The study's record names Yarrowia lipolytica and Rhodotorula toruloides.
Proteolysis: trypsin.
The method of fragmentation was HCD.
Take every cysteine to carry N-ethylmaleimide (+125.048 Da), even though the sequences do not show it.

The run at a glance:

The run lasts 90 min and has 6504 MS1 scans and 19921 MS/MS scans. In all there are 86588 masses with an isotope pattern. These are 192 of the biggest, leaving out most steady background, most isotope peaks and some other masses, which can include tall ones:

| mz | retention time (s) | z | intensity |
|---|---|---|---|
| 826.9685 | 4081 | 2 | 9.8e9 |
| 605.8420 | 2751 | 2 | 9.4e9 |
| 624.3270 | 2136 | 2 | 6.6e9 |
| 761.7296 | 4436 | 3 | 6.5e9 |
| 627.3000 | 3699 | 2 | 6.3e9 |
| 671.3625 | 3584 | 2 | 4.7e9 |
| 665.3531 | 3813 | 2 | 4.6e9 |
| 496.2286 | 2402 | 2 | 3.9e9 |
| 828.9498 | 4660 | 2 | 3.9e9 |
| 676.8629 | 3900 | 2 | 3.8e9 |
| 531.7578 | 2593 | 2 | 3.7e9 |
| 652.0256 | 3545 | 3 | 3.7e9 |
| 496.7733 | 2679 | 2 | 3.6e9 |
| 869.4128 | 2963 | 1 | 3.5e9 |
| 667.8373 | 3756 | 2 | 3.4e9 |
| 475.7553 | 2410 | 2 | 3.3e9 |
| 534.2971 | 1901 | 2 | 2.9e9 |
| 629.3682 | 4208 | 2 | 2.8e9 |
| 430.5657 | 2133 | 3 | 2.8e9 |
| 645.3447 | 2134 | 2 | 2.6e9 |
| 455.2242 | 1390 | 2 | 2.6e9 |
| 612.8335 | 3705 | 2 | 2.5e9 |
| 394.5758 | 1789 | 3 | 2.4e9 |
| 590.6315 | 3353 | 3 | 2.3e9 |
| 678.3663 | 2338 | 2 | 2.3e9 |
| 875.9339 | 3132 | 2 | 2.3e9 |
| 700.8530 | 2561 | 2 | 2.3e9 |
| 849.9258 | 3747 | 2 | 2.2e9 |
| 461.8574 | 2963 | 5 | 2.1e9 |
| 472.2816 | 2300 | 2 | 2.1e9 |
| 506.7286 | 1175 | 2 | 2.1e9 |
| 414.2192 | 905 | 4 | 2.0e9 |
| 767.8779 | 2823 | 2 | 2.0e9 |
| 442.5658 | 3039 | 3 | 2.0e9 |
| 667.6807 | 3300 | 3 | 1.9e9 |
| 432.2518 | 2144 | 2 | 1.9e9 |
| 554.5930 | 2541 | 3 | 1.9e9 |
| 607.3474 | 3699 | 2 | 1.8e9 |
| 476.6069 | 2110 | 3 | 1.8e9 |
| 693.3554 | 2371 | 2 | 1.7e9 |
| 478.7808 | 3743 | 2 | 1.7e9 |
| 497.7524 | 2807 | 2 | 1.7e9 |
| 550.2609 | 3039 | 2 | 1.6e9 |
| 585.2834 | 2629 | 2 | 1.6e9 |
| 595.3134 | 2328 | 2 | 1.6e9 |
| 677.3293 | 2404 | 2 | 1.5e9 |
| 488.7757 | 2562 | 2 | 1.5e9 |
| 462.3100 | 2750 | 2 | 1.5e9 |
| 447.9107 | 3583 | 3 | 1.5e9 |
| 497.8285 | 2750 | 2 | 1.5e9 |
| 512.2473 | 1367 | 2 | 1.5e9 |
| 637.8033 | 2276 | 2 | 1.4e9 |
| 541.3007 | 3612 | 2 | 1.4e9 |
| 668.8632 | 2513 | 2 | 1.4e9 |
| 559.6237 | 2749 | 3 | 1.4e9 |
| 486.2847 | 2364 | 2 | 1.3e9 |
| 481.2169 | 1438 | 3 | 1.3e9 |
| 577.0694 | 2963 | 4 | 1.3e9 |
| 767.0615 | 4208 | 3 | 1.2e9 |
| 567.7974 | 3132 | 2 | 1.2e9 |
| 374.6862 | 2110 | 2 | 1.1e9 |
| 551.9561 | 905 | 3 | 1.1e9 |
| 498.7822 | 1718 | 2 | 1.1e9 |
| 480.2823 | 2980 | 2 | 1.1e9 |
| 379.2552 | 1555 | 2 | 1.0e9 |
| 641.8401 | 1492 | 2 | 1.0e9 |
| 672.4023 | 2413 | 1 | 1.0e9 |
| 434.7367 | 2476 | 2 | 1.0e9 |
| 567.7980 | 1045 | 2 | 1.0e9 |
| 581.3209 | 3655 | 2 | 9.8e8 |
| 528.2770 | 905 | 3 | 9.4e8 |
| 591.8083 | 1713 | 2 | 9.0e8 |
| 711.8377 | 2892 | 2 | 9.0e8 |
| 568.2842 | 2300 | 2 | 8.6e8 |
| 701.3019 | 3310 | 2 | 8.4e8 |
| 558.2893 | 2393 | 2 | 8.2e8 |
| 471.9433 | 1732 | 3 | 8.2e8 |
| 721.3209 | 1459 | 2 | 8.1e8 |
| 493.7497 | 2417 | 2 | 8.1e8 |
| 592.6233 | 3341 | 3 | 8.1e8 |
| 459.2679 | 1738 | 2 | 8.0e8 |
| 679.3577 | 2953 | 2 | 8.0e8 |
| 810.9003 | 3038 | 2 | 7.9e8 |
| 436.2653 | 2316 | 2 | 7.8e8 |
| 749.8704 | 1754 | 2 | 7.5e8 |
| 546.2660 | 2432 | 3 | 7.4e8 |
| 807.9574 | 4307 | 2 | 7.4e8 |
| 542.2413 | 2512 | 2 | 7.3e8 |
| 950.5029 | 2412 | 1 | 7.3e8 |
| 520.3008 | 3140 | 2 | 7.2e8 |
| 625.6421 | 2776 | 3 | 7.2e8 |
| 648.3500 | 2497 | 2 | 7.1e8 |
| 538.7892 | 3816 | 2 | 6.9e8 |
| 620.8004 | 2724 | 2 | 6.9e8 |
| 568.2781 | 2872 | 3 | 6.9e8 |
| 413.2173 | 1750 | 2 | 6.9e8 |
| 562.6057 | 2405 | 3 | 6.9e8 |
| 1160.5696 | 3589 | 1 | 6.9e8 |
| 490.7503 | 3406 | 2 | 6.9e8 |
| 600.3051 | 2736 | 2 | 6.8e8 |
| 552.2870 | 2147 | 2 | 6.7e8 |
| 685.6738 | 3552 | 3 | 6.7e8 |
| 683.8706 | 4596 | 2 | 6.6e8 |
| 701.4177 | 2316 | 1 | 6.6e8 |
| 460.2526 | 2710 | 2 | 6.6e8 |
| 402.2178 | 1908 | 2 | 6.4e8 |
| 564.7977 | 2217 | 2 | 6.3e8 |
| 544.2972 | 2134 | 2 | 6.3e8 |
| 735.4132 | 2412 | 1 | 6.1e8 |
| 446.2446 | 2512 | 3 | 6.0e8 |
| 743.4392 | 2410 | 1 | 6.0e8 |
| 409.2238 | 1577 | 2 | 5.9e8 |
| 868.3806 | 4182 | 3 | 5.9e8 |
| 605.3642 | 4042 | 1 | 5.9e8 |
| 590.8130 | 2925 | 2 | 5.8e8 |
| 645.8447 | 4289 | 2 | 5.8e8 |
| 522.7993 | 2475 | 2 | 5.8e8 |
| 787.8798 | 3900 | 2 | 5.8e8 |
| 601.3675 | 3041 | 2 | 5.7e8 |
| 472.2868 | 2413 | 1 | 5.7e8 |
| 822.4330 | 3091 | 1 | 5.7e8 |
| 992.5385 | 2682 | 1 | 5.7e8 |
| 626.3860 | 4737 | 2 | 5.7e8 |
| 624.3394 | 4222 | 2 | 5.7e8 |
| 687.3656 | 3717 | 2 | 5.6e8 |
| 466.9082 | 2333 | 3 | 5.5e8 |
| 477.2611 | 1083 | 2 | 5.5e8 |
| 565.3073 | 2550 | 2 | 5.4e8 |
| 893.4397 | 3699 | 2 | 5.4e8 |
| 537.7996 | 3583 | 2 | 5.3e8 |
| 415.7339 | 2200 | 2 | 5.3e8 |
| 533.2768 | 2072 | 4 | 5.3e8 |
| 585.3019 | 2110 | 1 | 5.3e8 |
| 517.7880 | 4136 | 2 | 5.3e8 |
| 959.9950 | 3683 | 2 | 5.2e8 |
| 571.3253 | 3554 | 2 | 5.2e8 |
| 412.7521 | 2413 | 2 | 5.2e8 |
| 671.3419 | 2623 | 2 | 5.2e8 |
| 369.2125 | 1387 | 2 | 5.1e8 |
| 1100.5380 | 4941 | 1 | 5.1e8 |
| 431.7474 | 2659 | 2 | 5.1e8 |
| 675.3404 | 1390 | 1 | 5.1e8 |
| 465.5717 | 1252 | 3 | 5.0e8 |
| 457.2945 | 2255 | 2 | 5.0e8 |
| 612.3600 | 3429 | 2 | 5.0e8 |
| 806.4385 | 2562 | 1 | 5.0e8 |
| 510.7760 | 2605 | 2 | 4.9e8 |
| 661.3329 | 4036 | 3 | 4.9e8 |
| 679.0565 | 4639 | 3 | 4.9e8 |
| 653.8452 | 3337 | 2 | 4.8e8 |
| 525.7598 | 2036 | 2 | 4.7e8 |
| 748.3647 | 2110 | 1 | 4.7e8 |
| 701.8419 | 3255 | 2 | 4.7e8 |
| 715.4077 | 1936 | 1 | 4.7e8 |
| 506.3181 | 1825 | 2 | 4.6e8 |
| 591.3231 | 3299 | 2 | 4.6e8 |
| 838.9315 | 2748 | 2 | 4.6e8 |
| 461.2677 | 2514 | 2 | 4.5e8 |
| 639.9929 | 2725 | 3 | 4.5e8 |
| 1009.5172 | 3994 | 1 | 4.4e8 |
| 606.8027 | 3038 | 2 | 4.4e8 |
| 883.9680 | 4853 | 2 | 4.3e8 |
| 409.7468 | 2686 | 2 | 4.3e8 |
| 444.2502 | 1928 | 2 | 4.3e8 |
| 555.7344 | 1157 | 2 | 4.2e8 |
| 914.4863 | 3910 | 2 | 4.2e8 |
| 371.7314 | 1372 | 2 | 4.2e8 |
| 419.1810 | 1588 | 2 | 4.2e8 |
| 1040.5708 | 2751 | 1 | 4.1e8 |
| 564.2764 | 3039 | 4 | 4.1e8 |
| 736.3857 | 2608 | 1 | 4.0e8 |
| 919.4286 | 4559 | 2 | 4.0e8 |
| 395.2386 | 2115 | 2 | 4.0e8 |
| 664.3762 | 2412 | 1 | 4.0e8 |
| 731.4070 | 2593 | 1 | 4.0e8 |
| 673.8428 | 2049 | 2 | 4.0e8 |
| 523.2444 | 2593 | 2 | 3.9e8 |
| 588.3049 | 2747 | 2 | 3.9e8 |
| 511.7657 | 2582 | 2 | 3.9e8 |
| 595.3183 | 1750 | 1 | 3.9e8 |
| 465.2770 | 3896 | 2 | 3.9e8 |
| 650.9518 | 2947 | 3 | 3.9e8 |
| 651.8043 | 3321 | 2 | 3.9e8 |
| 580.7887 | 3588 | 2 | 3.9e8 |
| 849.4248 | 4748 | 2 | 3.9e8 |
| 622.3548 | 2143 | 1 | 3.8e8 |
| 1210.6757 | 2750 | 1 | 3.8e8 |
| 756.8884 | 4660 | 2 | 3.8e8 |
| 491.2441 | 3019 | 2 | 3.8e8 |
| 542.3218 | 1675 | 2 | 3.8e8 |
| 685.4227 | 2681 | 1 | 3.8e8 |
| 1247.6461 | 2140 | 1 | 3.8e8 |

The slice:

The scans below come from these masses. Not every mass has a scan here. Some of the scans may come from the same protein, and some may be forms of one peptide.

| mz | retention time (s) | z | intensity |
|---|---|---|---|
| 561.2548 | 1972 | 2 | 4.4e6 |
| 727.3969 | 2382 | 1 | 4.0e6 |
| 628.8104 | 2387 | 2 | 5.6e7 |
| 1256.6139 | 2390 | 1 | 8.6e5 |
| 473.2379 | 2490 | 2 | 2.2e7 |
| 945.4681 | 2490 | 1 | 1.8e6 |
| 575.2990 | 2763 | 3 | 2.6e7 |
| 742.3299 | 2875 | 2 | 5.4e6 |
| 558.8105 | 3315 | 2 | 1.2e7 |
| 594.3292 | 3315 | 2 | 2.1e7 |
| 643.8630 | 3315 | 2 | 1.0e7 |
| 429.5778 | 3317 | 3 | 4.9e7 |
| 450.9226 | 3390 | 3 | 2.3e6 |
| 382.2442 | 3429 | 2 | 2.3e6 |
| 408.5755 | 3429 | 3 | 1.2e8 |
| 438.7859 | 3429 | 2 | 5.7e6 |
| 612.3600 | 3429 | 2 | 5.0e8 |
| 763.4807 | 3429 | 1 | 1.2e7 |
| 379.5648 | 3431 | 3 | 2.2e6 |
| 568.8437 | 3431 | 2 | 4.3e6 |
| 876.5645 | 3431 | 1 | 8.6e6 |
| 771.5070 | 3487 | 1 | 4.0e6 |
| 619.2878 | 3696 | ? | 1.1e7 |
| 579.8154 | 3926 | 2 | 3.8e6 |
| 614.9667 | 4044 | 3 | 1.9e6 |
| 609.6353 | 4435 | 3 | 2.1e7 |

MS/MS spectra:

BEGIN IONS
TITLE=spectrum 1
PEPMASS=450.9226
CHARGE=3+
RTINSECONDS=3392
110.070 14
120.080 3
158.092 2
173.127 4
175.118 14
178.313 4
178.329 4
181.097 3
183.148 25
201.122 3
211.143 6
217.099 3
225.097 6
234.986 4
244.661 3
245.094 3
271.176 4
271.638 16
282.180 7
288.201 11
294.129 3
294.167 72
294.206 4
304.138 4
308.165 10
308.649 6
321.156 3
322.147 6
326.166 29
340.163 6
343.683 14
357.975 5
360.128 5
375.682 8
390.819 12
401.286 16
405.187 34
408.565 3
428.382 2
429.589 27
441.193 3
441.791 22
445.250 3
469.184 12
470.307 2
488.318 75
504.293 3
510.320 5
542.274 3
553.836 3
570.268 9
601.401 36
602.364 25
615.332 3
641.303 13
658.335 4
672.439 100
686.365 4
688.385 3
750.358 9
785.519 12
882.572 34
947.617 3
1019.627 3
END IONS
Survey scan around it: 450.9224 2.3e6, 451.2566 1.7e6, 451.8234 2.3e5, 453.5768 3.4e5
Candidate peptides: {"M[+15.9949]PSHPIALSLIR": "almost certain"}
Source protein: Threonylcarbamoyl-AMP synthase (AAT19DRAFT_11763, A0A2S9ZWG7)
Matched peaks: 110.070 Imm-H, 158.092 y1-NH3+, 173.127 int(LS-CO), 175.118 y1+, 181.097 b2-CH4SO+, 183.148 int(PI-CO), 201.122 int(LS), 211.143 int(PI), 217.099 a2+, 225.097 int(SH), 244.661 y4++, 245.094 b2+, 271.176 y2-NH3+, 282.180 int(PIA), 288.201 y2+, 304.138 int(PSH-H2O), 322.147 int(PSH), 340.163 b6++, 375.682 b7++, 401.286 y3+, 405.187 b4-CH4SO+, 429.589 prec-CH4SO+++, 441.193 a4+, 441.791 y8++, 445.250 prec-NH3+++, 469.184 b4+, 470.307 y4-H2O+, 488.318 y4+, 510.320 y9++, 553.836 y10++, 601.401 y5+, 602.364 y11++, 672.439 y6+, 686.365 b7-CH4SO+, 750.358 b7+, 785.519 y7+, 882.572 y8+, 1019.627 y9+

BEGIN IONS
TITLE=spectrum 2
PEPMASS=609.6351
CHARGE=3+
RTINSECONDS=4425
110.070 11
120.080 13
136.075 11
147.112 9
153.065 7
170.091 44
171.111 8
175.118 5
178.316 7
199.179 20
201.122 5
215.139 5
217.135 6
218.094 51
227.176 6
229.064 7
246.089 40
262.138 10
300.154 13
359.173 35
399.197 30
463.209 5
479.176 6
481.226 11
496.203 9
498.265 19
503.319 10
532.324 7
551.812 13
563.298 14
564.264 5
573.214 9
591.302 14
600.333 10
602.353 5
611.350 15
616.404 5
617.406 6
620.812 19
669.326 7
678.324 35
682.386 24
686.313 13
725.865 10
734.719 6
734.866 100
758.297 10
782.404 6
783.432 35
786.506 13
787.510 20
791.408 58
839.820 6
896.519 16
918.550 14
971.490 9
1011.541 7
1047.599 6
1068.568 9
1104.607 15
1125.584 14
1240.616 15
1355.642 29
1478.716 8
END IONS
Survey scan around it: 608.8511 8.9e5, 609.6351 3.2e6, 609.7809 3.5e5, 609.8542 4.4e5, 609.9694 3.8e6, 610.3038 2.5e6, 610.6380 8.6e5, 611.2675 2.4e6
Candidate peptides: {"NMILDDGGDLTALVHDK": "almost certain"}
Source protein: Adenosylhomocysteinase (AAT19DRAFT_12912, A0A2T0AD12)
Matched peaks: 110.070 Imm-H, 147.112 y1+, 199.179 int(IL-CO), 215.139 int(LT), 218.094 a2+, 227.176 int(IL), 229.064 b2-NH3+, 246.089 b2+, 262.138 y2+, 359.173 b3+, 399.197 y3+, 498.265 y4+, 563.298 y11++, 611.350 y5+, 620.812 y12++, 669.326 y13-H2O++, 678.324 y13++, 682.386 y6+, 725.865 y14-H2O++, 734.866 y14++, 782.404 y15-H2O++, 783.432 y7+, 791.408 y15++, 896.519 y8+, 1011.541 y9+, 1068.568 y10+, 1125.584 y11+, 1240.616 y12+, 1355.642 y13+

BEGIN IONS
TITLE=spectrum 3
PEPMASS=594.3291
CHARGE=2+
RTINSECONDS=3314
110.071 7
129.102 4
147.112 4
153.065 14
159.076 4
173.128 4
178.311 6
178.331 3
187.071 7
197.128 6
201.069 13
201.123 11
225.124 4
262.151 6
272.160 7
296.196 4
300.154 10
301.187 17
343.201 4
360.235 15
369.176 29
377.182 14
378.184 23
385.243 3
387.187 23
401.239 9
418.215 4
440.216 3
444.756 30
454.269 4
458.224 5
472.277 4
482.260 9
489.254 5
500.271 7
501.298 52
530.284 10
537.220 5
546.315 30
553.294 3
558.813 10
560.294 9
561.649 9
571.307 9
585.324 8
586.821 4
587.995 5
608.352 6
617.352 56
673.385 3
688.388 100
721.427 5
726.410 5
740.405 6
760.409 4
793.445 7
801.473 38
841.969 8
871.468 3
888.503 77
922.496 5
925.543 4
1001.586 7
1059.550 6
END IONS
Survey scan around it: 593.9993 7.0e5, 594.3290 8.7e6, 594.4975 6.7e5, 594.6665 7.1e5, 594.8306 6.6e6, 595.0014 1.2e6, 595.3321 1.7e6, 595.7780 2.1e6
Candidate peptides: {"ADISLAAWGRK": "almost certain"}
Source protein: Adenosylhomocysteinase (AAT19DRAFT_12912, A0A2T0AD12)
Matched peaks: 129.102 y1-H2O+, 147.112 y1+, 159.076 a2+, 173.128 int(IS-CO), 187.071 b2+, 201.123 int(IS), 272.160 a3+, 300.154 b3+, 360.235 y3+, 369.176 b4-H2O+, 385.243 int(ISLA), 387.187 b4+, 401.239 y7++, 444.756 y8++, 472.277 a5+, 482.260 b5-H2O+, 500.271 b5+, 501.298 y9++, 546.315 y4+, 553.294 b6-H2O+, 558.813 y10++, 571.307 b6+, 585.324 prec-H2O++, 617.352 y5+, 688.388 y6+, 801.473 y7+, 888.503 y8+, 1001.586 y9+

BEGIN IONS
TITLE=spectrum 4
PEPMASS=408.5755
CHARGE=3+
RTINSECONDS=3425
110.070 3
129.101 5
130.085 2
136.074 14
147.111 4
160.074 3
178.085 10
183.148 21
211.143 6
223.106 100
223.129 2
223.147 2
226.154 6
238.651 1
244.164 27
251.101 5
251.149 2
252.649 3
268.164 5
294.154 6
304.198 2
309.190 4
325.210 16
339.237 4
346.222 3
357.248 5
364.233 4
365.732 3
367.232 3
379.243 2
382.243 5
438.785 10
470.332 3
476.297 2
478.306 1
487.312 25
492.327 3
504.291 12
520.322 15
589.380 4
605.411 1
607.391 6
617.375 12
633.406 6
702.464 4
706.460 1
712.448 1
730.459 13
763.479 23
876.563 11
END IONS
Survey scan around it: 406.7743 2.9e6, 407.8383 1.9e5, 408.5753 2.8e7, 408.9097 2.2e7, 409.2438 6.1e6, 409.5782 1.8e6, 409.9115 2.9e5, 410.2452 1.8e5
Candidate peptides: {"SYPLGVHILPK": "almost certain"}
Source protein: Adenosylhomocysteinase (AAT19DRAFT_12912, A0A2T0AD12)
Matched peaks: 110.070 Imm-H, 129.101 y1-H2O+, 130.085 y1-NH3+, 136.074 Imm-Y, 147.111 y1+, 183.148 int(PL-CO), 211.143 int(PL), 223.106 a2+, 226.154 y2-H2O+, 244.164 y2+, 251.101 b2+, 251.149 int(HI), 268.164 int(PLG), 294.154 int(GVH), 304.198 y5++, 325.210 y9+++, 339.237 y3-H2O+, 357.248 y3+, 364.233 int(HIL), 367.232 int(PLGV), 382.243 y7++, 438.785 y8++, 470.332 y4+, 487.312 y9++, 504.291 int(PLGVH), 607.391 y5+, 617.375 int(PLGVHI), 706.460 y6+, 763.479 y7+, 876.563 y8+

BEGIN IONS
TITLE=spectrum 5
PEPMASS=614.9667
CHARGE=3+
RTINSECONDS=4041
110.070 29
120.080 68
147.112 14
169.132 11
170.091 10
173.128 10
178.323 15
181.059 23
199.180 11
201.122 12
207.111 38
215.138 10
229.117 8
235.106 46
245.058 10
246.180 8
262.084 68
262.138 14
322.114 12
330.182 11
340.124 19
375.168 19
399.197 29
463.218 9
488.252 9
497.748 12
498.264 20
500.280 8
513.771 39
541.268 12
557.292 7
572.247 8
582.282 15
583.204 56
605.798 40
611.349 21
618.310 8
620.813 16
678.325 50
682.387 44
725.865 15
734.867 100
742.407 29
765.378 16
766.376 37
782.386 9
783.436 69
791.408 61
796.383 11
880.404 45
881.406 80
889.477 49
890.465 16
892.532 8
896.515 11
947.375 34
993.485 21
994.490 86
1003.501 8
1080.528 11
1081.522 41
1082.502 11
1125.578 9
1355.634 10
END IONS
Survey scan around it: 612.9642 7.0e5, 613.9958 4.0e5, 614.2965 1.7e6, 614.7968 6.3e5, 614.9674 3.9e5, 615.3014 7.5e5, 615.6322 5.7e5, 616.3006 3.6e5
Relative to scan 2, the neutral mass is about 15.99 Da heavier. Shared peaks include scan 2's y7+, y8+, y11+, y12++, y13+, y13++, y14++ and y15++. Moved by the same mass: that scan's b2+ to 262.084, b3+ to 375.168.
Candidate peptides: {"NM[+15.9949]ILDDGGDLTALVHDK": "almost certain"}
Source protein: Adenosylhomocysteinase (AAT19DRAFT_12912, A0A2T0AD12)
Matched peaks: 110.070 Imm-H, 147.112 y1+, 245.058 b2-NH3+, 262.084 b2+, 262.138 y2+, 375.168 b3+, 399.197 y3+, 488.252 b4+, 498.264 y4+, 611.349 y5+, 620.813 y12++, 678.325 y13++, 682.387 y6+, 725.865 y14-H2O++, 734.867 y14++, 783.436 y7+, 791.408 y15++, 896.515 y8+, 947.375 b9+, 1125.578 y11+, 1355.634 y13+

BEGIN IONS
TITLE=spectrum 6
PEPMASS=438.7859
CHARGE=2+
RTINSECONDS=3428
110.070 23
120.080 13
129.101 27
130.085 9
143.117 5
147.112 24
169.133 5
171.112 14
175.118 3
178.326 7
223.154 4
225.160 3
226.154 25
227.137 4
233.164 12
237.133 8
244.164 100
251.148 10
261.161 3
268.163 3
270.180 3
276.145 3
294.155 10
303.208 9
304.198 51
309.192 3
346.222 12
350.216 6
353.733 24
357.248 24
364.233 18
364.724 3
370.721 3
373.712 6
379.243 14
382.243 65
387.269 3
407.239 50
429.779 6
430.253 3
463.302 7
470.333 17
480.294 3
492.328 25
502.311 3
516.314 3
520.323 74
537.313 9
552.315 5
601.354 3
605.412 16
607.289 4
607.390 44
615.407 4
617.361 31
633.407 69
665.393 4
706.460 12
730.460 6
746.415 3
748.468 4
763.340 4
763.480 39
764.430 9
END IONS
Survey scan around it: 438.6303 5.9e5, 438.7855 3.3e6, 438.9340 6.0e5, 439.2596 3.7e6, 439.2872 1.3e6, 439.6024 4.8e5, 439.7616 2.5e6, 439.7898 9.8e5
Relative to scan 4, the neutral mass is about 347.15 Da lighter. The two peak together, so the shorter may have broken off the longer in the ion source. Shared peaks include that scan's y2+, y3+, y4+, y5+, y5++, y6+, y7+ and y7++.
Candidate peptides: {"LGVHILPK": "almost certain"}
Source protein: Adenosylhomocysteinase (AAT19DRAFT_12912, A0A2T0AD12)
Matched peaks: 110.070 Imm-H, 129.101 y1-H2O+, 130.085 y1-NH3+, 143.117 a2+, 147.112 y1+, 171.112 b2+, 223.154 int(HI-CO), 226.154 y2-H2O+, 227.137 y2-NH3+, 237.133 int(VH), 244.164 y2+, 251.148 int(HI), 270.180 b3+, 294.155 int(GVH), 304.198 y5++, 350.216 int(VHI), 353.733 y6++, 357.248 y3+, 364.233 int(HIL), 379.243 a4+, 382.243 y7++, 407.239 b4+, 429.779 prec-H2O++, 463.302 int(VHIL), 470.333 y4+, 492.328 a5+, 502.311 b5-H2O+, 520.323 b5+, 605.412 a6+, 607.390 y5+, 633.407 b6+, 706.460 y6+, 730.460 b7+, 763.480 y7+

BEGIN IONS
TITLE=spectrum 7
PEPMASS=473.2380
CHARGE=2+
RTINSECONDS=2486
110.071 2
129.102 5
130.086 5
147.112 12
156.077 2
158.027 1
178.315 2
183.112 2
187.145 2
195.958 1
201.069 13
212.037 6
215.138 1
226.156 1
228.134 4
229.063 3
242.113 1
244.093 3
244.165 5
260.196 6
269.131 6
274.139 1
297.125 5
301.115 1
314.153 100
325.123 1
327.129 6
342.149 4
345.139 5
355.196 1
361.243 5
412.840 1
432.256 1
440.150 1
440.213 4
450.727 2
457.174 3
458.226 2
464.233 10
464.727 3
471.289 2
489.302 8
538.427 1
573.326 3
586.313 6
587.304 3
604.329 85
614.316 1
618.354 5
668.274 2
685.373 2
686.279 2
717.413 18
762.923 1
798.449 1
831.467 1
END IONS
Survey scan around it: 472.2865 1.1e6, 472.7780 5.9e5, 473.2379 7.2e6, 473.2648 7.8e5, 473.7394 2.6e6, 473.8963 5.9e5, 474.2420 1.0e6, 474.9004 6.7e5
Candidate peptides: {"CIDQTLK": "almost certain"}
Source protein: Adenosylhomocysteinase (AAT19DRAFT_12912, A0A2T0AD12)
Matched peaks: 129.102 y1-H2O+, 130.086 y1-NH3+, 147.112 y1+, 187.145 int(TL-CO), 201.069 a1+, 215.138 int(TL), 244.093 int(DQ), 260.196 y2+, 314.153 a2+, 327.129 int(DQT-H2O), 342.149 b2+, 345.139 int(DQT), 361.243 y3+, 457.174 b3+, 458.226 int(IDQT), 464.233 prec-H2O++, 464.727 prec-NH3++, 471.289 y4-H2O+, 489.302 y4+, 586.313 y5-H2O+, 587.304 y5-NH3+, 604.329 y5+, 668.274 b5-H2O+, 686.279 b5+, 717.413 y6+

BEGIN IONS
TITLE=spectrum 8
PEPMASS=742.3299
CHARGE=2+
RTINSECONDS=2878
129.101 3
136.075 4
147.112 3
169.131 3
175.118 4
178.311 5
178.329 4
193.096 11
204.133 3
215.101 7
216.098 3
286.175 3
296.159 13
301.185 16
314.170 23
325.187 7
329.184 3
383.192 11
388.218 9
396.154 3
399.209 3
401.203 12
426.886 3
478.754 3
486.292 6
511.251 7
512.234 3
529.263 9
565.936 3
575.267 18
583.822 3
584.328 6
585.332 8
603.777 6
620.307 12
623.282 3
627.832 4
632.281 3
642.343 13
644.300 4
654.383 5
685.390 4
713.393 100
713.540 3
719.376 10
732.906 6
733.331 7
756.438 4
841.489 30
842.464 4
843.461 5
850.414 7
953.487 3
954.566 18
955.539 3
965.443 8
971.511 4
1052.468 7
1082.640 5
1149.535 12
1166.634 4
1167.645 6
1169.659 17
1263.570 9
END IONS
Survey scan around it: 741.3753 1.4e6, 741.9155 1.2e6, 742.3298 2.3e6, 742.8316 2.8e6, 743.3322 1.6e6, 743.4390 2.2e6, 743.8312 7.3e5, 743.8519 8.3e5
Candidate peptides: {"GYGGPSDMVTMSPGK": "almost certain"}
Source protein: Proteophosphoglycan ppg4 (AAT19DRAFT_14974, A0A2T0A9C5)
Matched peaks: 129.101 y1-H2O+, 136.075 Imm-Y, 147.112 y1+, 193.096 a2+, 204.133 y2+, 301.185 y3+, 388.218 y4+, 575.267 y11++, 603.777 y12++, 620.307 y6+, 623.282 y13-H2O++, 632.281 y13++, 719.376 y7+, 733.331 prec-H2O++, 850.414 y8+, 965.443 y9+, 1052.468 y10+, 1149.535 y11+, 1263.570 y13+

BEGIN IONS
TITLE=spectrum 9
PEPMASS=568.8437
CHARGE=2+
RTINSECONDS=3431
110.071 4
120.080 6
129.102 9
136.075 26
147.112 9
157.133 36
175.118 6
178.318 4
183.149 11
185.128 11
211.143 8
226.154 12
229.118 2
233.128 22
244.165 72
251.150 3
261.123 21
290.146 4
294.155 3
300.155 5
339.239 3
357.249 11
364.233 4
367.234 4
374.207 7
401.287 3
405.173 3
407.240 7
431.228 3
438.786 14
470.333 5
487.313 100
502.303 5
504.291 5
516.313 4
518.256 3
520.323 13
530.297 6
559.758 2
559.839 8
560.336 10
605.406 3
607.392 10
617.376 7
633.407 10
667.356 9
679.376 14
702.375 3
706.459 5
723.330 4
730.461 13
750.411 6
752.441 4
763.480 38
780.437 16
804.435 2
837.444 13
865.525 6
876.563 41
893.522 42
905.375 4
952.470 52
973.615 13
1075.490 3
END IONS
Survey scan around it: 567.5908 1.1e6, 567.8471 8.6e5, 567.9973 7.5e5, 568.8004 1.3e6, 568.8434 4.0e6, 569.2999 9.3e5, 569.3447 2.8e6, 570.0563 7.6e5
Compared with scan 4, this peptide measures about 87.03 Da lighter. Shared peaks include scan 4's y3+, y4+, y5+, y6+, y7+, y8+, y8++ and y9++.
Candidate peptides: {"YPLGVHILPK": "almost certain"}
Source protein: Adenosylhomocysteinase (AAT19DRAFT_12912, A0A2T0AD12)
Matched peaks: 110.071 Imm-H, 129.102 y1-H2O+, 136.075 Imm-Y, 147.112 y1+, 183.149 int(PL-CO), 211.143 int(PL), 226.154 y2-H2O+, 233.128 a2+, 244.165 y2+, 251.150 int(HI), 261.123 b2+, 294.155 int(GVH), 339.239 y3-H2O+, 357.249 y3+, 364.233 int(HIL), 367.234 int(PLGV), 374.207 b3+, 407.240 int(LGVH), 431.228 b4+, 438.786 y8++, 470.333 y4+, 487.313 y9++, 502.303 a5+, 504.291 int(PLGVH), 530.297 b5+, 559.839 prec-H2O++, 560.336 prec-NH3++, 607.392 y5+, 617.376 int(PLGVHI), 667.356 b6+, 706.459 y6+, 752.441 a7+, 763.480 y7+, 780.437 b7+, 865.525 a8+, 876.563 y8+, 893.522 b8+, 973.615 y9+

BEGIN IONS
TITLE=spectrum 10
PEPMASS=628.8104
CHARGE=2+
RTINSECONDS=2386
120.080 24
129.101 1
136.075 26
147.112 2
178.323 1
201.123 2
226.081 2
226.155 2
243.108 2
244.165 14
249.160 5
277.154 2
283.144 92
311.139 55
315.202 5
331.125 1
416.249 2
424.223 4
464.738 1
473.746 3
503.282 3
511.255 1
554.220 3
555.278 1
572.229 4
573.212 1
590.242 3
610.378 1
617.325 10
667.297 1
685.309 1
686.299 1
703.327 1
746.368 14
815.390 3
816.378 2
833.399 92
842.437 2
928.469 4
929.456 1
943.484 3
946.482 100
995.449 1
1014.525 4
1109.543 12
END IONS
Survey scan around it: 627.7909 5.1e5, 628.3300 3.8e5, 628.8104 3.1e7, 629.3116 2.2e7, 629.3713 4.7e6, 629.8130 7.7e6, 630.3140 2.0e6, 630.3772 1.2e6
Candidate peptides: {"FYISENSTAPK": "almost certain"}
Source protein: RHTO0S28e00496g1_1 (RHTO0S_28e00496g, A0A061BHU1)
Matched peaks: 120.080 Imm-F, 129.101 y1-H2O+, 136.075 Imm-Y, 147.112 y1+, 201.123 int(IS), 226.155 y2-H2O+, 244.165 y2+, 249.160 int(YI-CO), 277.154 int(YI), 283.144 a2+, 311.139 b2+, 315.202 y3+, 331.125 int(SEN), 416.249 y4+, 424.223 b3+, 464.738 y9-H2O++, 473.746 y9++, 503.282 y5+, 511.255 b4+, 555.278 y10++, 617.325 y6+, 746.368 y7+, 815.390 y8-H2O+, 816.378 y8-NH3+, 833.399 y8+, 928.469 y9-H2O+, 929.456 y9-NH3+, 946.482 y9+, 995.449 b9-H2O+, 1109.543 y10+

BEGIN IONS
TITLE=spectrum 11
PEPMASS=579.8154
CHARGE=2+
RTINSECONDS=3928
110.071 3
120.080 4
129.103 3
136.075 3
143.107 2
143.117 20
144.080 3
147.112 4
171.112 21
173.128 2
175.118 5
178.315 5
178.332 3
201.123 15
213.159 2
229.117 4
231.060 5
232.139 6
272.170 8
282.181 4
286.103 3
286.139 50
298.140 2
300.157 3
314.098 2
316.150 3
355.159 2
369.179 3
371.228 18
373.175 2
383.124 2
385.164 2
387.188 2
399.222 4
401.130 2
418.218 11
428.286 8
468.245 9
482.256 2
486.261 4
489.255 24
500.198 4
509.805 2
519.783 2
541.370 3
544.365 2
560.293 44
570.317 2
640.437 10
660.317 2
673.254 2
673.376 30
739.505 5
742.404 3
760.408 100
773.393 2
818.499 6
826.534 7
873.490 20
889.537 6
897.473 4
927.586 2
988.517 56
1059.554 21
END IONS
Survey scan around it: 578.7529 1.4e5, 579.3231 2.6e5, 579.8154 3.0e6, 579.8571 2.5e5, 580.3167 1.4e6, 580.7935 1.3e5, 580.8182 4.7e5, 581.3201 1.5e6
Candidate peptides: {"VADISLAAWGR": "almost certain"}
Source protein: Adenosylhomocysteinase (AAT19DRAFT_12912, A0A2T0AD12)
Matched peaks: 143.117 a2+, 171.112 b2+, 173.128 int(IS-CO), 175.118 y1+, 201.123 int(IS), 229.117 int(DI), 232.139 y2+, 286.139 b3+, 298.140 int(DIS-H2O), 316.150 int(DIS), 371.228 a4+, 387.188 int(ADIS), 399.222 b4+, 418.218 y3+, 468.245 b5-H2O+, 489.255 y4+, 560.293 y5+, 673.376 y6+, 742.404 y7-H2O+, 760.408 y7+, 873.490 y8+, 988.517 y9+, 1059.554 y10+

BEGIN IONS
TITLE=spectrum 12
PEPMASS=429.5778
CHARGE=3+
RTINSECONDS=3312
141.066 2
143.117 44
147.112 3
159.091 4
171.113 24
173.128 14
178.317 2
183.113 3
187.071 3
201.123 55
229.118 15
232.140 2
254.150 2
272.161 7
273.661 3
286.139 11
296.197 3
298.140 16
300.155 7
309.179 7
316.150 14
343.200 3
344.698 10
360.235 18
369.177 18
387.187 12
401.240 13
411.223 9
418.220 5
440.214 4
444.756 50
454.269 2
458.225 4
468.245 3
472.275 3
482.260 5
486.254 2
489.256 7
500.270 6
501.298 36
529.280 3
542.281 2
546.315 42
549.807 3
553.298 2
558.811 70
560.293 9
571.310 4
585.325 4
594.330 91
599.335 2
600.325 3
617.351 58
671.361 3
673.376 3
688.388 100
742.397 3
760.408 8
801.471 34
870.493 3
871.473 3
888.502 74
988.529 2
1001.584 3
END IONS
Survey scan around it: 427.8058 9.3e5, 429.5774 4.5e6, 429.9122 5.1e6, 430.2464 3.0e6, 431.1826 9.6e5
Relative to scan 3, this peptide measures about 99.07 Da heavier. Recurring here: that scan's y6+, y7+, y7++, y8+, y8++, y9+, y9++ and y10++. Moved by the same mass: that scan's b2+ to 286.139 (b3+ here), b4+ to 486.254 (b5+ here), b5+ to 599.335 (b6+ here).
Candidate peptides: {"VADISLAAWGRK": "almost certain"}
Source protein: Adenosylhomocysteinase (AAT19DRAFT_12912, A0A2T0AD12)
Matched peaks: 143.117 a2+, 147.112 y1+, 159.091 Imm-W, 171.113 b2+, 173.128 int(IS-CO), 183.113 int(IS-H2O), 187.071 int(AD), 201.123 int(IS), 229.118 int(DI), 254.150 int(SLA-H2O), 272.161 int(SLA), 273.661 y4++, 286.139 b3+, 298.140 int(DIS-H2O), 300.155 int(ADI), 309.179 y5++, 316.150 int(DIS), 343.200 int(SLAA), 344.698 y6++, 360.235 y3+, 387.187 int(ADIS), 401.240 y7++, 444.756 y8++, 468.245 b5-H2O+, 486.254 b5+, 501.298 y9++, 546.315 y4+, 549.807 y10-H2O++, 558.811 y10++, 585.325 y11-H2O++, 594.330 y11++, 599.335 b6+, 600.325 y5-NH3+, 617.351 y5+, 671.361 y6-NH3+, 688.388 y6+, 801.471 y7+, 870.493 y8-H2O+, 871.473 y8-NH3+, 888.502 y8+, 1001.584 y9+

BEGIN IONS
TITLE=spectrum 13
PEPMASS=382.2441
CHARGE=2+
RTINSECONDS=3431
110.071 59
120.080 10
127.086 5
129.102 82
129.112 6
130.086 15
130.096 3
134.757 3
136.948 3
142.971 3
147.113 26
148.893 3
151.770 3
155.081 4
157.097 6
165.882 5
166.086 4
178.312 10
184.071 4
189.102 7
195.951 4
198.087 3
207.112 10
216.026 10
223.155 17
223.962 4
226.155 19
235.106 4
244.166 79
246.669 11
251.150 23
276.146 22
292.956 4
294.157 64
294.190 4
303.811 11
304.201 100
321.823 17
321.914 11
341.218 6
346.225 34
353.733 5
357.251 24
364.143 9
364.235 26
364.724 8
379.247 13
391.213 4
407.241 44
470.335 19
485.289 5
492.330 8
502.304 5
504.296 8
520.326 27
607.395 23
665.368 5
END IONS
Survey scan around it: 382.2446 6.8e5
Against scan 6, this peptide measures about 113.08 Da lighter. The two peak together, so the shorter may have broken off the longer in the ion source. Shared peaks include scan 6's y1+, y2+, y3+, y4+, y5+, y5++ and y6++. Moved by the same mass: that scan's b3+ to 157.097 (b2+ here), b4+ to 294.157 (b3+ here), b5+ to 407.241 (b4+ here), b6+ to 520.326 (b5+ here).
Candidate peptides: {"GVHILPK": "almost certain"}
Source protein: Adenosylhomocysteinase (AAT19DRAFT_12912, A0A2T0AD12)
Matched peaks: 110.071 Imm-H, 129.102 a2+, 130.086 y1-NH3+, 147.113 y1+, 157.097 b2+, 223.155 int(HI-CO), 226.155 y2-H2O+, 244.166 y2+, 251.150 int(HI), 276.146 b3-H2O+, 294.157 b3+, 304.201 y5++, 353.733 y6++, 357.251 y3+, 364.235 int(HIL), 379.247 a4+, 407.241 b4+, 470.335 y4+, 492.330 a5+, 520.326 b5+, 607.395 y5+

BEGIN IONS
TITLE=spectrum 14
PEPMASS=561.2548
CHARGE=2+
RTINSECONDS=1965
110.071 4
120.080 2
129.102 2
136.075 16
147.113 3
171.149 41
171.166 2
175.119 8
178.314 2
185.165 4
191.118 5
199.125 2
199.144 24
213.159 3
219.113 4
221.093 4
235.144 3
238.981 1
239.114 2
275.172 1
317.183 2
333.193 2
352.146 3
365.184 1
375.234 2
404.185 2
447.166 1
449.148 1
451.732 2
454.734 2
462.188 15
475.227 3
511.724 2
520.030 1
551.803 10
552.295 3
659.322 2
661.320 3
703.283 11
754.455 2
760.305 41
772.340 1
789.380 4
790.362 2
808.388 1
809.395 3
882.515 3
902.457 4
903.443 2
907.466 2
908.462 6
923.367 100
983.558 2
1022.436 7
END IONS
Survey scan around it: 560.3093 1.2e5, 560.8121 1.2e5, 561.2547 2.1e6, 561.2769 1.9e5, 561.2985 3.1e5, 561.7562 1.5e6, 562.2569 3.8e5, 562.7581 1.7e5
Candidate peptides: {"VVYGCANDR": "almost certain"}
Source protein: RHTO0S28e00496g1_1 (RHTO0S_28e00496g, A0A061BHU1)
Matched peaks: 136.075 Imm-Y, 171.149 a2+, 175.119 y1+, 199.144 b2+, 221.093 int(YG), 352.146 y5++, 404.185 y3+, 449.148 int(YGC), 462.188 y7++, 475.227 y4+, 511.724 y8++, 703.283 y5+, 760.305 y6+, 923.367 y7+, 1022.436 y8+

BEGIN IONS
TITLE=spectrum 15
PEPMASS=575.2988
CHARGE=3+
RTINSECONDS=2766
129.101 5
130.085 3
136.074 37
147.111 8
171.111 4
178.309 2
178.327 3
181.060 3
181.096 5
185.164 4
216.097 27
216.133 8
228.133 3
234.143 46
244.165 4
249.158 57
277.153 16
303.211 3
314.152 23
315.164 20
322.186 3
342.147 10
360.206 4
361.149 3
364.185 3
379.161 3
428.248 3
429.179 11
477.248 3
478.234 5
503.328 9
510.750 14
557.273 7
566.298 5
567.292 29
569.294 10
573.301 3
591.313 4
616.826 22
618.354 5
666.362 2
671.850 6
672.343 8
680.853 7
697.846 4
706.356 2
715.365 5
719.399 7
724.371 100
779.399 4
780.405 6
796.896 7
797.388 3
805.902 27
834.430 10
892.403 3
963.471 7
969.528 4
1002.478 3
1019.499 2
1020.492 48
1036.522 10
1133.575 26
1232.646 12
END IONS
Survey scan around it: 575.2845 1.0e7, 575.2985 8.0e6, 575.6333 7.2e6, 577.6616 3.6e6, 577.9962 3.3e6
Candidate peptides: {"LYSQVIGEDTDSLRK": "almost certain"}
Source protein: P-loop containing nucleoside triphosphate hydrolase protein (FGENESH: predicted gene_11.23, A0A0K3CR32)
Matched peaks: 129.101 y1-H2O+, 130.085 y1-NH3+, 136.074 Imm-Y, 147.111 y1+, 171.111 int(IG), 216.097 int(SQ), 228.133 int(QV), 249.158 a2+, 277.153 b2+, 303.211 y2+, 315.164 int(SQV), 360.206 y6++, 361.149 int(YSQ-H2O), 364.185 b3+, 379.161 int(YSQ), 428.248 int(SQVI), 503.328 y4+, 510.750 y9++, 567.292 y10++, 569.294 prec-H2O+++, 573.301 b5-H2O+, 591.313 b5+, 616.826 y11++, 618.354 y5+, 671.850 y12-H2O++, 672.343 y12-NH3++, 680.853 y12++, 715.365 y13-H2O++, 719.399 y6+, 724.371 y13++, 796.896 y14-H2O++, 797.388 y14-NH3++, 805.902 y14++, 834.430 y7+, 963.471 y8+, 1002.478 y9-H2O+, 1020.492 y9+, 1133.575 y10+, 1232.646 y11+

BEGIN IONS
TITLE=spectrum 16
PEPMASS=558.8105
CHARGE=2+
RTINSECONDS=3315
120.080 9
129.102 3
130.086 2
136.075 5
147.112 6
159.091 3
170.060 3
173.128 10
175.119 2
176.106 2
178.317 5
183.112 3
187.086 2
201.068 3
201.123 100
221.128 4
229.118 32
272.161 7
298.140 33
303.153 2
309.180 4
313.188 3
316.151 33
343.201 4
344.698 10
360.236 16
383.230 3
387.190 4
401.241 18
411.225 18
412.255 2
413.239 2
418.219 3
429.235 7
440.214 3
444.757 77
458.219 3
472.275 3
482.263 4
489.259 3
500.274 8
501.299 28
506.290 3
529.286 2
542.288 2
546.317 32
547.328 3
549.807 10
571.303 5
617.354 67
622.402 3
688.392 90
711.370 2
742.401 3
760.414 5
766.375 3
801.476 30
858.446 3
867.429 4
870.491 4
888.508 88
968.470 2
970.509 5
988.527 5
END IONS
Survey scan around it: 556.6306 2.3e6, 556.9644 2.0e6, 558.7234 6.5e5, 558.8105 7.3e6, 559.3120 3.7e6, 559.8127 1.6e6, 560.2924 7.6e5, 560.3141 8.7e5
Relative to scan 3, the neutral mass is about 71.04 Da lighter. The two peak together, so the shorter may have broken off the longer in the ion source. Recurring here: scan 3's y4+, y5+, y6+, y7+, y7++, y8+, y8++ and y9++. Moved by the same mass: that scan's b3+ to 229.118 (b2+ here), b4+ to 316.151 (b3+ here), b5+ to 429.235 (b4+ here), b6+ to 500.274 (b5+ here).
Candidate peptides: {"DISLAAWGRK": "almost certain"}
Source protein: Adenosylhomocysteinase (AAT19DRAFT_12912, A0A2T0AD12)
Matched peaks: 129.102 y1-H2O+, 130.086 y1-NH3+, 147.112 y1+, 159.091 Imm-W, 201.123 a2+, 229.118 b2+, 272.161 int(SLA), 298.140 b3-H2O+, 309.180 y5++, 316.151 b3+, 343.201 int(SLAA), 344.698 y6++, 360.236 y3+, 401.241 y7++, 411.225 b4-H2O+, 429.235 b4+, 444.757 y8++, 472.275 a5+, 482.263 b5-H2O+, 500.274 b5+, 501.299 y9++, 529.286 y4-NH3+, 546.317 y4+, 549.807 prec-H2O++, 617.354 y5+, 688.392 y6+, 801.476 y7+, 870.491 y8-H2O+, 888.508 y8+, 970.509 b9+

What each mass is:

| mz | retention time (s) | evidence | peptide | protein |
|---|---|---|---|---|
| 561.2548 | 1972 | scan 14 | VVYGCANDR | RHTO0S28e00496g1_1 (A0A061BHU1) |
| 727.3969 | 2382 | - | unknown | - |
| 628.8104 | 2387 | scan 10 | FYISENSTAPK | RHTO0S28e00496g1_1 (A0A061BHU1) |
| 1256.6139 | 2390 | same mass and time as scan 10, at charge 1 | FYISENSTAPK | RHTO0S28e00496g1_1 (A0A061BHU1) |
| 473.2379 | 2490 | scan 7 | CIDQTLK | Adenosylhomocysteinase (A0A2T0AD12) |
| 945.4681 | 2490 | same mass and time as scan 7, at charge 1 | CIDQTLK | Adenosylhomocysteinase (A0A2T0AD12) |
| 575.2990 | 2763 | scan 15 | LYSQVIGEDTDSLRK | P-loop containing nucleoside triphosphate hydrolase protein (A0A0K3CR32) |
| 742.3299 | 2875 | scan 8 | GYGGPSDMVTMSPGK | Proteophosphoglycan ppg4 (A0A2T0A9C5) |
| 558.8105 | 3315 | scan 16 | DISLAAWGRK | Adenosylhomocysteinase (A0A2T0AD12) |
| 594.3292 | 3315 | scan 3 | ADISLAAWGRK | Adenosylhomocysteinase (A0A2T0AD12) |
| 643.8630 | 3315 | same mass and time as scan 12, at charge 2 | VADISLAAWGRK | Adenosylhomocysteinase (A0A2T0AD12) |
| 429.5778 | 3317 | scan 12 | VADISLAAWGRK | Adenosylhomocysteinase (A0A2T0AD12) |
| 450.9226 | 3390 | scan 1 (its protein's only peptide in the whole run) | M[+15.9949]PSHPIALSLIR | Threonylcarbamoyl-AMP synthase (A0A2S9ZWG7) (rests on one peptide) |
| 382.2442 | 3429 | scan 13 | GVHILPK | Adenosylhomocysteinase (A0A2T0AD12) |
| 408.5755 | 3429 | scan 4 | SYPLGVHILPK | Adenosylhomocysteinase (A0A2T0AD12) |
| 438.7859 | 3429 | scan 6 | LGVHILPK | Adenosylhomocysteinase (A0A2T0AD12) |
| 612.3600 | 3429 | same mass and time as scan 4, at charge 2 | SYPLGVHILPK | Adenosylhomocysteinase (A0A2T0AD12) |
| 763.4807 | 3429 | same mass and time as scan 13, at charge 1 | GVHILPK | Adenosylhomocysteinase (A0A2T0AD12) |
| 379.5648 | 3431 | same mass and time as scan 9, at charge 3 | YPLGVHILPK | Adenosylhomocysteinase (A0A2T0AD12) |
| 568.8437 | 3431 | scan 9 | YPLGVHILPK | Adenosylhomocysteinase (A0A2T0AD12) |
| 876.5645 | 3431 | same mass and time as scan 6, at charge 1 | LGVHILPK | Adenosylhomocysteinase (A0A2T0AD12) |
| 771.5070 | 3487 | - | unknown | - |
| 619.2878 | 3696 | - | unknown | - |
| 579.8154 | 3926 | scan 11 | VADISLAAWGR | Adenosylhomocysteinase (A0A2T0AD12) |
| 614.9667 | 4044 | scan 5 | NM[+15.9949]ILDDGGDLTALVHDK | Adenosylhomocysteinase (A0A2T0AD12) |
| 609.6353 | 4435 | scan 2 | NMILDDGGDLTALVHDK | Adenosylhomocysteinase (A0A2T0AD12) |

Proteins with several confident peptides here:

- Scans 2, 3, 4, 5, 6, 7, 9, 11, 12, 13 and 16: 10 peptides of Adenosylhomocysteinase (AAT19DRAFT_12912, A0A2T0AD12). These scans cover residues 5-16, 109-115, 124-140 and 389-399 of its 443 residues.
- Scans 10 and 14: 2 peptides of RHTO0S28e00496g1_1 (RHTO0S_28e00496g, A0A061BHU1). These scans cover residues 141-149 and 189-199 of its 252 residues.